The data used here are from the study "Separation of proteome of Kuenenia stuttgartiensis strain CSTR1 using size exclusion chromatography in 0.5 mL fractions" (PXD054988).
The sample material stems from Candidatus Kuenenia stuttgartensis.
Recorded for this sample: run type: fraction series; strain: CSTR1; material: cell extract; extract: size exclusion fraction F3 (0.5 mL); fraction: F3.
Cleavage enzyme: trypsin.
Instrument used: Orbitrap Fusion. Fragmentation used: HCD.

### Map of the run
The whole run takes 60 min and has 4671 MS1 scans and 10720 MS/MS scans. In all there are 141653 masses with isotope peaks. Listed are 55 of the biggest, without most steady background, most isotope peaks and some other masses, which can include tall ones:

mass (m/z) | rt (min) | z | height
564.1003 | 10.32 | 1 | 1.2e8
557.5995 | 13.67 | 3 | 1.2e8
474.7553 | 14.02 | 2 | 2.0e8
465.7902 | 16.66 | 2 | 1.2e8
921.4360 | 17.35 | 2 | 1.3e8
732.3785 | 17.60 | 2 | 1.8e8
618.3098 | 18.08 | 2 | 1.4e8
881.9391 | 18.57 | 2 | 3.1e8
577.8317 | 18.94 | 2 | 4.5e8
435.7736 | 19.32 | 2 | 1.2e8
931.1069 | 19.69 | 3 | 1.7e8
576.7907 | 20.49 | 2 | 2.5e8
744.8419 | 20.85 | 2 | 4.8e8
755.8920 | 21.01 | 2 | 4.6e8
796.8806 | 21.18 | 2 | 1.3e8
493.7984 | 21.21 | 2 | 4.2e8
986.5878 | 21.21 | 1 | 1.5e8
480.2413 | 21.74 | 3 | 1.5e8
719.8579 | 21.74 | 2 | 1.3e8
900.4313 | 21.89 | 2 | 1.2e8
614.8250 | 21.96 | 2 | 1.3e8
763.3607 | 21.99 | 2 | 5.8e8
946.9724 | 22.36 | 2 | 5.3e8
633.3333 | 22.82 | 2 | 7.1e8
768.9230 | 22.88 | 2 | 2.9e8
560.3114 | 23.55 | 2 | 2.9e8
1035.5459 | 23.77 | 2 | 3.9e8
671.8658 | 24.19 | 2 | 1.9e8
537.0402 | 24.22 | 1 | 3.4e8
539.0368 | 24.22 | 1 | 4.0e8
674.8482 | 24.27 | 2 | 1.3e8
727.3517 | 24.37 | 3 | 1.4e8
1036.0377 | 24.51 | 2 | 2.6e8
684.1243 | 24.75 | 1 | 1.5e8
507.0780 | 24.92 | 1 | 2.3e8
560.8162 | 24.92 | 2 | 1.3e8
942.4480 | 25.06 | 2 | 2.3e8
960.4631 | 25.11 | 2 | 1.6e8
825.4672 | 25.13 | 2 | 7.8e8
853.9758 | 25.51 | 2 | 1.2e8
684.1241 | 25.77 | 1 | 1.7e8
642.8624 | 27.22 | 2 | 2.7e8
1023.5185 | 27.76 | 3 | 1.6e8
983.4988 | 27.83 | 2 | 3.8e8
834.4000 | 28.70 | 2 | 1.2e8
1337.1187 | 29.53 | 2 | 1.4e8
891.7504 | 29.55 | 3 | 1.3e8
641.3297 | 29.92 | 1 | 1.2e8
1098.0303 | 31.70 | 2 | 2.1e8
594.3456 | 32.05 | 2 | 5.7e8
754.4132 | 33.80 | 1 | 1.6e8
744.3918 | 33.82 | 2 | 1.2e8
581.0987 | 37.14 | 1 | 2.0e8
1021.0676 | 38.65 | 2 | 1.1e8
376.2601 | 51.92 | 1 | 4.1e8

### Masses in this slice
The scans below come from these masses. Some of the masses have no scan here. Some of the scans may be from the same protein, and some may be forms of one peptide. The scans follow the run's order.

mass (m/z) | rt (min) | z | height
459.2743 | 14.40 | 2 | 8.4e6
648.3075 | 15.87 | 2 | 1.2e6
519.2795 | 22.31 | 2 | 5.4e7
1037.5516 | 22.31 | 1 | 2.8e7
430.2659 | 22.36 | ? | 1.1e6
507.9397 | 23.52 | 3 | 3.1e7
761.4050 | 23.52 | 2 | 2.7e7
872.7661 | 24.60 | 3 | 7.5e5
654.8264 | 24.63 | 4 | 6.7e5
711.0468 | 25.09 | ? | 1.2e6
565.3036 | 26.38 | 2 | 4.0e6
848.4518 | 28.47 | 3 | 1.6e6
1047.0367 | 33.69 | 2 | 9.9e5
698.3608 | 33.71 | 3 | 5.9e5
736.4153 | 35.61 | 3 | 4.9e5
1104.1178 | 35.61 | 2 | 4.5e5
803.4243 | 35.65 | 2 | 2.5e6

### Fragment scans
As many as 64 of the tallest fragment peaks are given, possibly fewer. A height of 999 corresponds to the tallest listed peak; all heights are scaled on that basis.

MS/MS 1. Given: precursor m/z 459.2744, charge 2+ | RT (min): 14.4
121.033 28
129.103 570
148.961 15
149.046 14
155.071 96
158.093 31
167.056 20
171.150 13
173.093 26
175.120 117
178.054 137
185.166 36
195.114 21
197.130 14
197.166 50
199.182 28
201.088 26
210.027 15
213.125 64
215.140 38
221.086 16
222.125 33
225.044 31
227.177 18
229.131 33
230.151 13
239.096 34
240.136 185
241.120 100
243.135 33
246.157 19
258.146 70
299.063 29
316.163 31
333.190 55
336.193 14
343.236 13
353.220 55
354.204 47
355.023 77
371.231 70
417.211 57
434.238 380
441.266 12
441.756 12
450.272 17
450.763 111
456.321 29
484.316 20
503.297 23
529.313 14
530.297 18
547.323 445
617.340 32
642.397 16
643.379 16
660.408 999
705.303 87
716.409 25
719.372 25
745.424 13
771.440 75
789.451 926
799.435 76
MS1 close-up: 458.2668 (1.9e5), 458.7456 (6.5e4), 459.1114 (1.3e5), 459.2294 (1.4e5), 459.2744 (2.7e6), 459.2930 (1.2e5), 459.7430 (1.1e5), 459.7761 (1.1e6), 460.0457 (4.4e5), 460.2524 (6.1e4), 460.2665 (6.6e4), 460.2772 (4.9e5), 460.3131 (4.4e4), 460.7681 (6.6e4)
Peptide: KELITSAR
Match confidence: 0.99
Protein: Putative (Monoheme) protein (KsCSTR_07930, A0A6G7GLE1, Kuenenia stuttgartiensis)
What each peak is:
121.033 28 ?
129.103 570 ?
148.961 15 ?
149.046 14 ?
155.071 96 ?
158.093 31 y1-NH3
167.056 20 ?
171.150 13 ?
173.093 26 ?
175.120 117 y1
178.054 137 ?
185.166 36 ?
195.114 21 ?
197.130 14 int(IT-H2O)
197.166 50 ?
199.182 28 int(LI-CO)
201.088 26 ?
210.027 15 ?
213.125 64 ?
215.140 38 int(IT)
221.086 16 ?
222.125 33 ?
225.044 31 ?
227.177 18 int(LI)
229.131 33 y2-NH3
230.151 13 a2
239.096 34 ?
240.136 185 b2-H2O
241.120 100 b2-NH3
243.135 33 int(EL)
246.157 19 y2
258.146 70 b2
299.063 29 ?
316.163 31 y3-NH3
333.190 55 y3
336.193 14 ?
343.236 13 a3
353.220 55 b3-H2O
354.204 47 b3-NH3
355.023 77 ?
371.231 70 b3
417.211 57 y4-NH3
434.238 380 y4
441.266 12 ?
441.756 12 ?
450.272 17 prec-H2O²⁺
450.763 111 prec-NH3²⁺
456.321 29 a4
484.316 20 b4
503.297 23 ?
529.313 14 y5-H2O
530.297 18 y5-NH3
547.323 445 y5
617.340 32 ?
642.397 16 y6-H2O
643.379 16 y6-NH3
660.408 999 y6
705.303 87 ?
716.409 25 ?
719.372 25 ?
745.424 13 ?
771.440 75 y7-H2O
789.451 926 y7
799.435 76 ?

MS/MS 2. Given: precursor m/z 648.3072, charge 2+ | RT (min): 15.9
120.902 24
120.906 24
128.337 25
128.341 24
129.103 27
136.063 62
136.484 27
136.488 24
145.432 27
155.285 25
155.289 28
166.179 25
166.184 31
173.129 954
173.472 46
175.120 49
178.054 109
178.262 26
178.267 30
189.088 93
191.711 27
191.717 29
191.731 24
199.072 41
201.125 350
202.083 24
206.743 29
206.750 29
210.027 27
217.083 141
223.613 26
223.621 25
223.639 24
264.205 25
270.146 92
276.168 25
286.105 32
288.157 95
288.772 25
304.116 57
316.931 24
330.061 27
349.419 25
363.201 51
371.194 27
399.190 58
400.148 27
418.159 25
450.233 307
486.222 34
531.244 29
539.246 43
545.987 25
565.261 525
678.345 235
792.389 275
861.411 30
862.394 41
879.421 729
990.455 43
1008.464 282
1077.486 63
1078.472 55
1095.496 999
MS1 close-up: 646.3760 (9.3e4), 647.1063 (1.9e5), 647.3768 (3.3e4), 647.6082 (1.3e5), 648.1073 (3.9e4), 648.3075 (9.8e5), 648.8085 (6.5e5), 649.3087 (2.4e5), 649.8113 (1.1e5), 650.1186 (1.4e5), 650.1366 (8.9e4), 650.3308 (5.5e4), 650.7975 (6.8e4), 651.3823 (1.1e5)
Peptide: SLSESNIDSSTR
Match confidence: 0.99
Protein: Strongly similar to RNA polymerase subunit sigma-54 (rpoN, Q1Q3A8, Kuenenia stuttgartiensis)
What each peak is:
120.902 24 ?
120.906 24 ?
128.337 25 ?
128.341 24 ?
129.103 27 ?
136.063 62 ?
136.484 27 ?
136.488 24 ?
145.432 27 ?
155.285 25 ?
155.289 28 ?
166.179 25 ?
166.184 31 ?
173.129 954 a2
173.472 46 ?
175.120 49 y1
178.054 109 ?
178.262 26 ?
178.267 30 ?
189.088 93 int(ST)
191.711 27 ?
191.717 29 ?
191.731 24 ?
199.072 41 int(SE-H2O)
201.125 350 b2
202.083 24 int(SN)
206.743 29 ?
206.750 29 ?
210.027 27 ?
217.083 141 int(SE)
223.613 26 ?
223.621 25 ?
223.639 24 ?
264.205 25 ?
270.146 92 b3-H2O
276.168 25 y2
286.105 32 int(SES-H2O)
288.157 95 b3
288.772 25 ?
304.116 57 int(SES)
316.931 24 ?
330.061 27 ?
349.419 25 ?
363.201 51 y3
371.194 27 ?
399.190 58 b4-H2O
400.148 27 ?
418.159 25 int(SESN)
450.233 307 y4
486.222 34 b5-H2O
531.244 29 ?
539.246 43 y10-H2O²⁺
545.987 25 ?
565.261 525 y5
678.345 235 y6
792.389 275 y7
861.411 30 y8-H2O
862.394 41 y8-NH3
879.421 729 y8
990.455 43 y9-H2O
1008.464 282 y9
1077.486 63 y10-H2O
1078.472 55 y10-NH3
1095.496 999 y10

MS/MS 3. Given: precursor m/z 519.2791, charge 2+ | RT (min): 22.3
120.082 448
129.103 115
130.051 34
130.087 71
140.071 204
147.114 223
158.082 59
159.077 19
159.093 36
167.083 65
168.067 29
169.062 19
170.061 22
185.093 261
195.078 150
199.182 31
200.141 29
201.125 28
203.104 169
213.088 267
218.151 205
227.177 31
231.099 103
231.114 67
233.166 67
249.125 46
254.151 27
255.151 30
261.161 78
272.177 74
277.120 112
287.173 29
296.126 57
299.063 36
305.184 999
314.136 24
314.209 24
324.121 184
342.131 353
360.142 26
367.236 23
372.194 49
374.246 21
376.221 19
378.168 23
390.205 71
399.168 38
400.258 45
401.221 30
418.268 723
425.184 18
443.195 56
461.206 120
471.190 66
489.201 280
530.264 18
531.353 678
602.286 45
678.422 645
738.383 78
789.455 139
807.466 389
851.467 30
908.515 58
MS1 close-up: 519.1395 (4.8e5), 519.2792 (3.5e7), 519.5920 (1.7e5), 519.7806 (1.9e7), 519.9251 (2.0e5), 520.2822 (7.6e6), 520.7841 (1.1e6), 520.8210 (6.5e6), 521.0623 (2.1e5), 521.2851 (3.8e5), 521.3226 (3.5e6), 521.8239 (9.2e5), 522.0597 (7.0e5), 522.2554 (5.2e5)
Peptide: ETEFLISAK
Match confidence: 0.99
Protein: Putative (Monoheme) protein (KsCSTR_07930, A0A6G7GLE1, Kuenenia stuttgartiensis)
What each peak is:
120.082 448 F immonium
129.103 115 y1-H2O
130.051 34 ?
130.087 71 y1-NH3
140.071 204 ?
147.114 223 y1
158.082 59 ?
159.077 19 int(SA)
159.093 36 ?
167.083 65 ?
168.067 29 ?
169.062 19 ?
170.061 22 ?
185.093 261 ?
195.078 150 ?
199.182 31 int(LI-CO)
200.141 29 y2-H2O
201.125 28 y2-NH3
203.104 169 a2
213.088 267 b2-H2O
218.151 205 y2
227.177 31 int(LI)
231.099 103 b2
231.114 67 ?
233.166 67 int(FL-CO)
249.125 46 int(EF-CO)
254.151 27 ?
255.151 30 ?
261.161 78 int(FL)
272.177 74 ?
277.120 112 int(EF)
287.173 29 y3-H2O
296.126 57 ?
299.063 36 ?
305.184 999 y3
314.136 24 ?
314.209 24 int(LIS)
324.121 184 ?
342.131 353 b3-H2O
360.142 26 b3
367.236 23 ?
372.194 49 int(EFL-H2O)
374.246 21 int(FLI)
376.221 19 ?
378.168 23 int(TEF)
390.205 71 int(EFL)
399.168 38 ?
400.258 45 y4-H2O
401.221 30 ?
418.268 723 y4
425.184 18 ?
443.195 56 ?
461.206 120 ?
471.190 66 ?
489.201 280 b4-H2O
530.264 18 ?
531.353 678 y5
602.286 45 b5-H2O
678.422 645 y6
738.383 78 ?
789.455 139 y7-H2O
807.466 389 y7
851.467 30 ?
908.515 58 y8

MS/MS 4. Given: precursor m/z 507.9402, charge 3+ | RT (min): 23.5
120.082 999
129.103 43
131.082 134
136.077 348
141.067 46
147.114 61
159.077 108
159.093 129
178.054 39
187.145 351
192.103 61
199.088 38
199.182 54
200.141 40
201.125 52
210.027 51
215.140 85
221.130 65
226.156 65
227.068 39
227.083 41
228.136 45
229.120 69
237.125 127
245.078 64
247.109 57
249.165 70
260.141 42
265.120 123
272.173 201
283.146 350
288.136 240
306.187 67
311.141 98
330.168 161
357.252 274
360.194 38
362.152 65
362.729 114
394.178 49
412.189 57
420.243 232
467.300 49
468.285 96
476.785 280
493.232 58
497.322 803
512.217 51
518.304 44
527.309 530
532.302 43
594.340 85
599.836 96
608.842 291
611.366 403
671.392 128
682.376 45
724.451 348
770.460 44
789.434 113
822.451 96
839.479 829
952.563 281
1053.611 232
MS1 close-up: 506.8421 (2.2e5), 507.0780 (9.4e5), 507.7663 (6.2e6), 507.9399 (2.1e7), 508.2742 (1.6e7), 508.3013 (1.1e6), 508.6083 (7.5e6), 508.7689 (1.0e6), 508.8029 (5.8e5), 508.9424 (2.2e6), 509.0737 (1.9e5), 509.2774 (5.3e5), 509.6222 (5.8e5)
Peptide: GTFYTIDLNPKPR
Match confidence: 0.99
Protein: Putative (Monoheme) protein (KsCSTR_07930, A0A6G7GLE1, Kuenenia stuttgartiensis)
What each peak is:
120.082 999 F immonium
129.103 43 ?
131.082 134 a2
136.077 348 Y immonium
141.067 46 b2-H2O
147.114 61 ?
159.077 108 b2
159.093 129 ?
178.054 39 ?
187.145 351 int(TI-CO)
192.103 61 ?
199.088 38 ?
199.182 54 ?
200.141 40 int(LN-CO)
201.125 52 int(ID-CO)
210.027 51 ?
215.140 85 int(TI)
221.130 65 ?
226.156 65 int(PK)
227.068 39 ?
227.083 41 ?
228.136 45 int(LN)
229.120 69 int(ID)
237.125 127 int(YT-CO)
245.078 64 ?
247.109 57 int(YT-H2O)
249.165 70 y4²⁺
260.141 42 ?
265.120 123 int(YT)
272.173 201 y2
283.146 350 int(FY-CO)
288.136 240 b3-H2O
306.187 67 y5²⁺
311.141 98 int(FY)
330.168 161 int(TID)
357.252 274 ?
360.194 38 ?
362.152 65 ?
362.729 114 y6²⁺
394.178 49 int(TFY-H2O)
412.189 57 int(TFY)
420.243 232 y7²⁺
467.300 49 ?
468.285 96 ?
476.785 280 y8²⁺
493.232 58 int(YTID)
497.322 803 y4
512.217 51 ?
518.304 44 y9-H2O²⁺
527.309 530 y9²⁺
532.302 43 ?
594.340 85 y5-NH3
599.836 96 y10-H2O²⁺
608.842 291 y10²⁺
611.366 403 y5
671.392 128 ?
682.376 45 y11²⁺
724.451 348 y6
770.460 44 ?
789.434 113 ?
822.451 96 y7-NH3
839.479 829 y7
952.563 281 y8
1053.611 232 y9

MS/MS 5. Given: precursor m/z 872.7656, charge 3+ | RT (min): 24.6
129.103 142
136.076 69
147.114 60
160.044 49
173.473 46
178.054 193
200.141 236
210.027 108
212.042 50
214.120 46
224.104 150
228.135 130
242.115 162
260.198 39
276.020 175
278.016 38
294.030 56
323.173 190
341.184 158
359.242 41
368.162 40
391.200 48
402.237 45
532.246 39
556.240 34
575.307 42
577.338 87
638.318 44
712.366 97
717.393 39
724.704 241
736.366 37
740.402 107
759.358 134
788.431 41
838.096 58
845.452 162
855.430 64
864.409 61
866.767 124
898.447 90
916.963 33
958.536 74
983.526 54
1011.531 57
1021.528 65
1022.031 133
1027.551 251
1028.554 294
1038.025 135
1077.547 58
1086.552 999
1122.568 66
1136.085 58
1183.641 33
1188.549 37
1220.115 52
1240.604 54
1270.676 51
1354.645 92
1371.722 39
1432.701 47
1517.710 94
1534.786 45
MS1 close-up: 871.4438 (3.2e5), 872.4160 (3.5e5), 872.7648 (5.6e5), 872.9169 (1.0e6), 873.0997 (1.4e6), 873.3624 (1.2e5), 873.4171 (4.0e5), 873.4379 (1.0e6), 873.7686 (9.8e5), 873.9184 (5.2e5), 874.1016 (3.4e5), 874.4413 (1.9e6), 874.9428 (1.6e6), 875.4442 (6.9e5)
Peptide: EDKSNPLSDEEVADKLGASGVDIAR at M+1
Match confidence: 0.90
Protein: Strongly similar to RNA polymerase subunit sigma-54 (rpoN, Q1Q3A8, Kuenenia stuttgartiensis)
What each peak is:
129.103 142 ?
136.076 69 ?
147.114 60 ?
160.044 49 ?
173.473 46 ?
178.054 193 ?
200.141 236 ?
210.027 108 ?
212.042 50 ?
214.120 46 ?
224.104 150 ?
228.135 130 ?
242.115 162 ?
260.198 39 ?
276.020 175 ?
278.016 38 ?
294.030 56 ?
323.173 190 ?
341.184 158 ?
359.242 41 y3
368.162 40 ?
391.200 48 ?
402.237 45 ?
532.246 39 ?
556.240 34 b5-H2O
575.307 42 ?
577.338 87 ?
638.318 44 ?
712.366 97 ?
717.393 39 y7
724.704 241 ?
736.366 37 ?
740.402 107 ?
759.358 134 ?
788.431 41 y8
838.096 58 ?
845.452 162 y9
855.430 64 ?
864.409 61 ?
866.767 124 prec-NH3³⁺
898.447 90 ?
916.963 33 ?
958.536 74 y10
983.526 54 ?
1011.531 57 ?
1021.528 65 y20²⁺
1022.031 133 y20²⁺ M+1
1027.551 251 ?
1028.554 294 ?
1038.025 135 ?
1077.547 58 ?
1086.552 999 ?
1122.568 66 ?
1136.085 58 ?
1183.641 33 y12-H2O
1188.549 37 ?
1220.115 52 ?
1240.604 54 ?
1270.676 51 ?
1354.645 92 ?
1371.722 39 ?
1432.701 47 ?
1517.710 94 ?
1534.786 45 ?

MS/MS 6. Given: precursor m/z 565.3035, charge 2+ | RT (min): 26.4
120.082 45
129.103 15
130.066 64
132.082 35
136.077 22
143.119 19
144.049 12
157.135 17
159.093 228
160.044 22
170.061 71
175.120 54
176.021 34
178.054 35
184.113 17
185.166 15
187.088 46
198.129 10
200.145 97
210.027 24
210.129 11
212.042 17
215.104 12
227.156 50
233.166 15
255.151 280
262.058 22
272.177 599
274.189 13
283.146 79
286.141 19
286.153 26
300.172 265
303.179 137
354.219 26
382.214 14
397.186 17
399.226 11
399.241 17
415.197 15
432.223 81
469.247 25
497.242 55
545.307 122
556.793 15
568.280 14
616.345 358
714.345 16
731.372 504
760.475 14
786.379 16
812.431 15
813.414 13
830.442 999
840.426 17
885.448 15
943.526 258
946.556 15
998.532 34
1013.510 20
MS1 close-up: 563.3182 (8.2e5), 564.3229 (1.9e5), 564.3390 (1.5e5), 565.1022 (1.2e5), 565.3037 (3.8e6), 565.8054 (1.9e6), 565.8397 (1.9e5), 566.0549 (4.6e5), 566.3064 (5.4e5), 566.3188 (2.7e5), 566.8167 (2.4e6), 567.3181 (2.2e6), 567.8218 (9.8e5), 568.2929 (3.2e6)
Peptide: WLVDAIEQR
Match confidence: 0.99
Protein: Strongly similar to RNA polymerase subunit sigma-54 (rpoN, Q1Q3A8, Kuenenia stuttgartiensis)
What each peak is:
120.082 45 ?
129.103 15 ?
130.066 64 ?
132.082 35 ?
136.077 22 ?
143.119 19 ?
144.049 12 ?
157.135 17 ?
159.093 228 W immonium
160.044 22 ?
170.061 71 ?
175.120 54 y1
176.021 34 ?
178.054 35 ?
184.113 17 ?
185.166 15 ?
187.088 46 ?
198.129 10 ?
200.145 97 ?
210.027 24 ?
210.129 11 ?
212.042 17 ?
215.104 12 int(VD)
227.156 50 ?
233.166 15 ?
255.151 280 ?
262.058 22 ?
272.177 599 a2
274.189 13 ?
283.146 79 ?
286.141 19 int(VDA)
286.153 26 y2-NH3
300.172 265 b2
303.179 137 y2
354.219 26 ?
382.214 14 ?
397.186 17 ?
399.226 11 int(LVDA)
399.241 17 b3
415.197 15 y3-NH3
432.223 81 y3
469.247 25 ?
497.242 55 ?
545.307 122 y4
556.793 15 prec-NH3²⁺
568.280 14 ?
616.345 358 y5
714.345 16 y6-NH3
731.372 504 y6
760.475 14 ?
786.379 16 ?
812.431 15 y7-H2O
813.414 13 y7-NH3
830.442 999 y7
840.426 17 ?
885.448 15 ?
943.526 258 y8
946.556 15 ?
998.532 34 ?
1013.510 20 ?

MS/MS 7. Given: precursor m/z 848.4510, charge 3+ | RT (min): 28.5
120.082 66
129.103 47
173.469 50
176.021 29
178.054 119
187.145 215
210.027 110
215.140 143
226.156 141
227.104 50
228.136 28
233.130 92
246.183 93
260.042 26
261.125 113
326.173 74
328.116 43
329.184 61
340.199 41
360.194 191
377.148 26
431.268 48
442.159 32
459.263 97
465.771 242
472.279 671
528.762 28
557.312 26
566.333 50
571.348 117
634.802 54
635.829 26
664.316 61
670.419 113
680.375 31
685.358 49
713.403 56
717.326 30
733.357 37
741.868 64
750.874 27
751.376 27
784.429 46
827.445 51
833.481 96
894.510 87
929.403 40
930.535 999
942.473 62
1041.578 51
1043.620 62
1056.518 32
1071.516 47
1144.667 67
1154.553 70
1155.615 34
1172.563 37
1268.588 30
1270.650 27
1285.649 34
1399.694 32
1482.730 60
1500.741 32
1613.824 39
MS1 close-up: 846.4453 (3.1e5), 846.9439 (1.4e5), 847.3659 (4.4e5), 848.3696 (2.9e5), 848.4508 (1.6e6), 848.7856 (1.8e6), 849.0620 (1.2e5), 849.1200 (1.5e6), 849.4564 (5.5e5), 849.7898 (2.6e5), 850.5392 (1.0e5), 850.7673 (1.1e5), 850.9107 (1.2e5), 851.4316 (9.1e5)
Peptide: TLNPKPGSVFNDETIPYVVPEVK
Match confidence: 0.99
Protein: Strongly similar to RNA polymerase subunit sigma-54 (rpoN, Q1Q3A8, Kuenenia stuttgartiensis)
What each peak is:
120.082 66 F immonium
129.103 47 y1-H2O
173.469 50 ?
176.021 29 ?
178.054 119 ?
187.145 215 a2
210.027 110 ?
215.140 143 b2
226.156 141 int(PK)
227.104 50 int(PE)
228.136 28 int(LN)
233.130 92 int(PY-CO)
246.183 93 y2
260.042 26 ?
261.125 113 int(PY)
326.173 74 int(VPE)
328.116 43 ?
329.184 61 b3
340.199 41 int(NPK)
360.194 191 int(PYV)
377.148 26 int(FND)
431.268 48 ?
442.159 32 ?
459.263 97 int(PYVV)
465.771 242 y8²⁺
472.279 671 y4
528.762 28 ?
557.312 26 ?
566.333 50 int(PKPGSV)
571.348 117 y5
634.802 54 ?
635.829 26 b12²⁺
664.316 61 ?
670.419 113 y6
680.375 31 ?
685.358 49 int(PYVVPE)
713.403 56 ?
717.326 30 ?
733.357 37 ?
741.868 64 b14-H2O²⁺
750.874 27 b14²⁺
751.376 27 b14²⁺ M+1
784.429 46 ?
827.445 51 ?
833.481 96 y7
894.510 87 b9
929.403 40 ?
930.535 999 y8
942.473 62 ?
1041.578 51 b10
1043.620 62 y9
1056.518 32 ?
1071.516 47 ?
1144.667 67 y10
1154.553 70 ?
1155.615 34 b11
1172.563 37 ?
1268.588 30 ?
1270.650 27 b12
1285.649 34 ?
1399.694 32 b13
1482.730 60 b14-H2O
1500.741 32 b14
1613.824 39 b15

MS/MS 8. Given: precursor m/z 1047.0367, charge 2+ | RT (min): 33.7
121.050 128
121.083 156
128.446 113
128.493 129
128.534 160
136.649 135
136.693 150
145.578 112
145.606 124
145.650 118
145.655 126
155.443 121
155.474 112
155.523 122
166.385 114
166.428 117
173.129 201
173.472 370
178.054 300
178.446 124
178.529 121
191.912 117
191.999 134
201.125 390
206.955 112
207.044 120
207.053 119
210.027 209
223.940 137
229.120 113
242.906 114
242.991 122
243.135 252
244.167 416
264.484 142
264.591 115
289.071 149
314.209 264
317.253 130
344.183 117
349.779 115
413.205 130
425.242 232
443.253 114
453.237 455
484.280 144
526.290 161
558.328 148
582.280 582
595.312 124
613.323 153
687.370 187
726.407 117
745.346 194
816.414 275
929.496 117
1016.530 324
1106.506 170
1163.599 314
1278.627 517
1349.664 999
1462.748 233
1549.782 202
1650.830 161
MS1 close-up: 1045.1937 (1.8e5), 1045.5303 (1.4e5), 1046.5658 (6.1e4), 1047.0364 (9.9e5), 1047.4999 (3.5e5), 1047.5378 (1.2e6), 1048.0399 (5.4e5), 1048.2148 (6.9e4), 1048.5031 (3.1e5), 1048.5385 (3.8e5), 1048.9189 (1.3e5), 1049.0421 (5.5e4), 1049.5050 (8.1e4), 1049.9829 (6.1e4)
Peptide: SLLETSIADFSIEESNLPK
Match confidence: 0.99
Protein: Benzoyl-CoA reductase subunit BadG (KsCSTR_15220, Q1Q1I6, Kuenenia stuttgartiensis)
What each peak is:
121.050 128 ?
121.083 156 ?
128.446 113 ?
128.493 129 ?
128.534 160 ?
136.649 135 ?
136.693 150 ?
145.578 112 ?
145.606 124 ?
145.650 118 ?
145.655 126 ?
155.443 121 ?
155.474 112 ?
155.523 122 ?
166.385 114 ?
166.428 117 ?
173.129 201 a2
173.472 370 ?
178.054 300 ?
178.446 124 ?
178.529 121 ?
191.912 117 ?
191.999 134 ?
201.125 390 b2
206.955 112 ?
207.044 120 ?
207.053 119 ?
210.027 209 ?
223.940 137 ?
229.120 113 ?
242.906 114 ?
242.991 122 ?
243.135 252 int(LE)
244.167 416 y2
264.484 142 ?
264.591 115 ?
289.071 149 ?
314.209 264 b3
317.253 130 ?
344.183 117 int(LET)
349.779 115 ?
413.205 130 ?
425.242 232 b4-H2O
443.253 114 b4
453.237 455 ?
484.280 144 ?
526.290 161 b5-H2O
558.328 148 y5
582.280 582 ?
595.312 124 ?
613.323 153 b6-H2O
687.370 187 y6
726.407 117 b7-H2O
745.346 194 ?
816.414 275 y7
929.496 117 y8
1016.530 324 y9
1106.506 170 ?
1163.599 314 y10
1278.627 517 y11
1349.664 999 y12
1462.748 233 y13
1549.782 202 y14
1650.830 161 y15

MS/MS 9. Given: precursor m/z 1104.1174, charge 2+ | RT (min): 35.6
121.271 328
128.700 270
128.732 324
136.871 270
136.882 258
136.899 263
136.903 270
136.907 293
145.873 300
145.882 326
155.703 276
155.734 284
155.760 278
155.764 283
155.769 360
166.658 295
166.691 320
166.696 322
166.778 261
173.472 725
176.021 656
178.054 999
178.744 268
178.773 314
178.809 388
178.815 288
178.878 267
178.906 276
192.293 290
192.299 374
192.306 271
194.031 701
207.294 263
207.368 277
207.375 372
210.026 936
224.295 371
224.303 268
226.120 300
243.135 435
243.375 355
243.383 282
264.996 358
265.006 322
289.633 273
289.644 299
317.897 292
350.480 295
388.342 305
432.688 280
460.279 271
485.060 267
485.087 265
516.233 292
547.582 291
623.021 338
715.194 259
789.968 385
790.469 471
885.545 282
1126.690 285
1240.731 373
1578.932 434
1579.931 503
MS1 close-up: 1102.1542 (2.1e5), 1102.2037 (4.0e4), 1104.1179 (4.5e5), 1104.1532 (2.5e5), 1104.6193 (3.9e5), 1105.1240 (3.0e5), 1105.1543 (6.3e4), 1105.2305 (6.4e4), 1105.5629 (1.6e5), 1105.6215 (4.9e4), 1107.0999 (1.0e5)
Peptide: IEISGEPQINGALGAALIALEK
Match confidence: 0.90
Protein: Benzoyl-CoA reductase subunit BadG (KsCSTR_15220, Q1Q1I6, Kuenenia stuttgartiensis)
What each peak is:
121.271 328 ?
128.700 270 ?
128.732 324 ?
136.871 270 ?
136.882 258 ?
136.899 263 ?
136.903 270 ?
136.907 293 ?
145.873 300 ?
145.882 326 ?
155.703 276 ?
155.734 284 ?
155.760 278 ?
155.764 283 ?
155.769 360 ?
166.658 295 ?
166.691 320 ?
166.696 322 ?
166.778 261 ?
173.472 725 ?
176.021 656 ?
178.054 999 ?
178.744 268 ?
178.773 314 ?
178.809 388 ?
178.815 288 ?
178.878 267 ?
178.906 276 ?
192.293 290 ?
192.299 374 ?
192.306 271 ?
194.031 701 ?
207.294 263 ?
207.368 277 ?
207.375 372 ?
210.026 936 ?
224.295 371 ?
224.303 268 ?
226.120 300 ?
243.135 435 b2
243.375 355 ?
243.383 282 ?
264.996 358 ?
265.006 322 ?
289.633 273 ?
289.644 299 ?
317.897 292 ?
350.480 295 ?
388.342 305 ?
432.688 280 ?
460.279 271 y4
485.060 267 ?
485.087 265 ?
516.233 292 ?
547.582 291 ?
623.021 338 ?
715.194 259 ?
789.968 385 y16²⁺
790.469 471 y16²⁺ M+1
885.545 282 y9
1126.690 285 y12
1240.731 373 y13
1578.932 434 y16
1579.931 503 y16 M+1

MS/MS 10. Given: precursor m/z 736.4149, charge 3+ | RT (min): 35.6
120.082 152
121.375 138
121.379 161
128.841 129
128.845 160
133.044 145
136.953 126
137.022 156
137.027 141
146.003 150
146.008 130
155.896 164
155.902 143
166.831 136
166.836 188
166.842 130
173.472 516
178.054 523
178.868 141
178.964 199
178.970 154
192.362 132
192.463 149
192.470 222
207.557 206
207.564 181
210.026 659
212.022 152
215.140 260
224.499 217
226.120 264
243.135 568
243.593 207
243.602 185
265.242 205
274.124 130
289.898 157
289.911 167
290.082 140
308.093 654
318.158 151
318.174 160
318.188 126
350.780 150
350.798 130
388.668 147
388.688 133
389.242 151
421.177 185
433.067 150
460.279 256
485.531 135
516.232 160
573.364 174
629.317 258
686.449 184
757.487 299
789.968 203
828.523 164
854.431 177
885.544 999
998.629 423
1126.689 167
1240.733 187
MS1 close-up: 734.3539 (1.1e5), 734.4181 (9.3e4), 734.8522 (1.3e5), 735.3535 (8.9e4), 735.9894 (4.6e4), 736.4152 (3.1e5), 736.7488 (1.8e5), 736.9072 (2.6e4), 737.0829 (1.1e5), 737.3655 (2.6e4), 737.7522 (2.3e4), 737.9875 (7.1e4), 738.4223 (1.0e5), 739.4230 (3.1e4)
Same neutral mass as scan 9, at another charge and at about the same time. Shared peaks include scan 9's b2, y4, y9, y12, y13 and y16²⁺.
Peptide: IEISGEPQINGALGAALIALEK
Match confidence: 0.99
Protein: Benzoyl-CoA reductase subunit BadG (KsCSTR_15220, Q1Q1I6, Kuenenia stuttgartiensis)
What each peak is:
120.082 152 ?
121.375 138 ?
121.379 161 ?
128.841 129 ?
128.845 160 ?
133.044 145 ?
136.953 126 ?
137.022 156 ?
137.027 141 ?
146.003 150 ?
146.008 130 ?
155.896 164 ?
155.902 143 ?
166.831 136 ?
166.836 188 ?
166.842 130 ?
173.472 516 ?
178.054 523 ?
178.868 141 ?
178.964 199 ?
178.970 154 ?
192.362 132 ?
192.463 149 ?
192.470 222 ?
207.557 206 ?
207.564 181 ?
210.026 659 ?
212.022 152 ?
215.140 260 a2
224.499 217 ?
226.120 264 ?
243.135 568 b2
243.593 207 ?
243.602 185 ?
265.242 205 ?
274.124 130 ?
289.898 157 ?
289.911 167 ?
290.082 140 ?
308.093 654 ?
318.158 151 ?
318.174 160 ?
318.188 126 ?
350.780 150 ?
350.798 130 ?
388.668 147 ?
388.688 133 ?
389.242 151 y3
421.177 185 ?
433.067 150 ?
460.279 256 y4
485.531 135 ?
516.232 160 ?
573.364 174 y5
629.317 258 b6
686.449 184 y6
757.487 299 y7
789.968 203 y16²⁺
828.523 164 y8
854.431 177 b8
885.544 999 y9
998.629 423 y10
1126.689 167 y12
1240.733 187 y13

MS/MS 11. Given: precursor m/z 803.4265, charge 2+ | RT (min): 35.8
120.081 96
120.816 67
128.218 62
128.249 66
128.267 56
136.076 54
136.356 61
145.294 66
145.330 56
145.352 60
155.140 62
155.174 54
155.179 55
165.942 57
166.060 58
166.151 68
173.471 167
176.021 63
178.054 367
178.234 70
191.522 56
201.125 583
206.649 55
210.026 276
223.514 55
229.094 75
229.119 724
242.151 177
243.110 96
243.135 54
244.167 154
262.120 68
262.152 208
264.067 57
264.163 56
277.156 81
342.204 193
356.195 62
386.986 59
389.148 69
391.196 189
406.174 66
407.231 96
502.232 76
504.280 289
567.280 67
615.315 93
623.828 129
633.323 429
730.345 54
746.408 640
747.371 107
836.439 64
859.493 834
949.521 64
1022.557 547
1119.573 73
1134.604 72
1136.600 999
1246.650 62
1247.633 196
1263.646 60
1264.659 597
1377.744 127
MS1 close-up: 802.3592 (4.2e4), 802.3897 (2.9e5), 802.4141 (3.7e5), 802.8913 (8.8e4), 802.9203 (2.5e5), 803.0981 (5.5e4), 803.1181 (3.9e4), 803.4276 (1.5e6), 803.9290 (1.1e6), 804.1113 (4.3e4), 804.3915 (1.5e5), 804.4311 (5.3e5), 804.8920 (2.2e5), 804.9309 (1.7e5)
Peptide: DLLQNYLLEIESR
Match confidence: 0.99
Protein: Strongly similar to RNA polymerase subunit sigma-54 (rpoN, Q1Q3A8, Kuenenia stuttgartiensis)
What each peak is:
120.081 96 ?
120.816 67 ?
128.218 62 ?
128.249 66 ?
128.267 56 ?
136.076 54 Y immonium
136.356 61 ?
145.294 66 ?
145.330 56 ?
145.352 60 ?
155.140 62 ?
155.174 54 ?
155.179 55 ?
165.942 57 ?
166.060 58 ?
166.151 68 ?
173.471 167 ?
176.021 63 ?
178.054 367 ?
178.234 70 ?
191.522 56 ?
201.125 583 a2
206.649 55 ?
210.026 276 ?
223.514 55 ?
229.094 75 ?
229.119 724 b2
242.151 177 int(LQ)
243.110 96 int(QN)
243.135 54 int(LE)
244.167 154 ?
262.120 68 ?
262.152 208 y2
264.067 57 ?
264.163 56 ?
277.156 81 int(YL)
342.204 193 b3
356.195 62 int(LQN)
386.986 59 ?
389.148 69 ?
391.196 189 y3
406.174 66 int(QNY)
407.231 96 ?
502.232 76 ?
504.280 289 y4
567.280 67 b5-NH3
615.315 93 y5-H2O
623.828 129 y10-H2O²⁺
633.323 429 y5
730.345 54 b6-NH3
746.408 640 y6
747.371 107 b6
836.439 64 ?
859.493 834 y7
949.521 64 ?
1022.557 547 y8
1119.573 73 y9-NH3
1134.604 72 ?
1136.600 999 y9
1246.650 62 y10-H2O
1247.633 196 y10-NH3
1263.646 60 ?
1264.659 597 y10
1377.744 127 y11
Looks chimeric with: DLLENALNMAIYPK/2 at m/z 802.92, with y2 244.167, y3 407.231, y7 836.439, y8 949.521, y10 1134.604, y11 1263.646

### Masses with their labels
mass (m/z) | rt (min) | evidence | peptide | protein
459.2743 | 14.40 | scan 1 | KELITSAR | Putative (Monoheme) protein (A0A6G7GLE1)
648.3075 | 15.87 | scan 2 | SLSESNIDSSTR | rpoN
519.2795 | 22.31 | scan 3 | ETEFLISAK | Putative (Monoheme) protein (A0A6G7GLE1)
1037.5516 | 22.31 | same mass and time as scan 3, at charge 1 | ETEFLISAK | Putative (Monoheme) protein (A0A6G7GLE1)
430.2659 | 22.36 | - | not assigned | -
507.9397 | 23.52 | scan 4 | GTFYTIDLNPKPR | Putative (Monoheme) protein (A0A6G7GLE1)
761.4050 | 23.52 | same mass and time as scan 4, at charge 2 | GTFYTIDLNPKPR | Putative (Monoheme) protein (A0A6G7GLE1)
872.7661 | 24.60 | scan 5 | EDKSNPLSDEEVADKLGASGVDIAR at M+1 | rpoN
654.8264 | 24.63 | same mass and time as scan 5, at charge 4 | EDKSNPLSDEEVADKLGASGVDIAR at M+1 | rpoN
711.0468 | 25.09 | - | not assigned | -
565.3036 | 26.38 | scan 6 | WLVDAIEQR | rpoN
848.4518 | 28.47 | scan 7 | TLNPKPGSVFNDETIPYVVPEVK | rpoN
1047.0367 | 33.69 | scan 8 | SLLETSIADFSIEESNLPK | Benzoyl-CoA reductase subunit BadG (Q1Q1I6)
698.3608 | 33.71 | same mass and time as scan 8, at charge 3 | SLLETSIADFSIEESNLPK | Benzoyl-CoA reductase subunit BadG (Q1Q1I6)
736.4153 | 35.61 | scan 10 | IEISGEPQINGALGAALIALEK | Benzoyl-CoA reductase subunit BadG (Q1Q1I6)
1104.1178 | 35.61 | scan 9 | IEISGEPQINGALGAALIALEK | Benzoyl-CoA reductase subunit BadG (Q1Q1I6)
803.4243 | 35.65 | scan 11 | DLLQNYLLEIESR | rpoN

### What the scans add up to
- Scans 1, 3 and 4: 3 peptides of Putative (Monoheme) protein (KsCSTR_07930, A0A6G7GLE1, Kuenenia stuttgartiensis). These scans cover residues 29-45 and 64-76 of its 188 residues.
- Scans 2, 5, 6, 7 and 11: 5 peptides of Strongly similar to RNA polymerase subunit sigma-54 (rpoN, Q1Q3A8, Kuenenia stuttgartiensis). These scans cover residues 225-237, 262-284, 314-325, 337-345 and 440-464 of its 485 residues.
- Scans 8, 9 and 10: 2 peptides of Benzoyl-CoA reductase subunit BadG (KsCSTR_15220, Q1Q1I6, Kuenenia stuttgartiensis). These scans cover residues 235-256 and 275-293 of its 639 residues.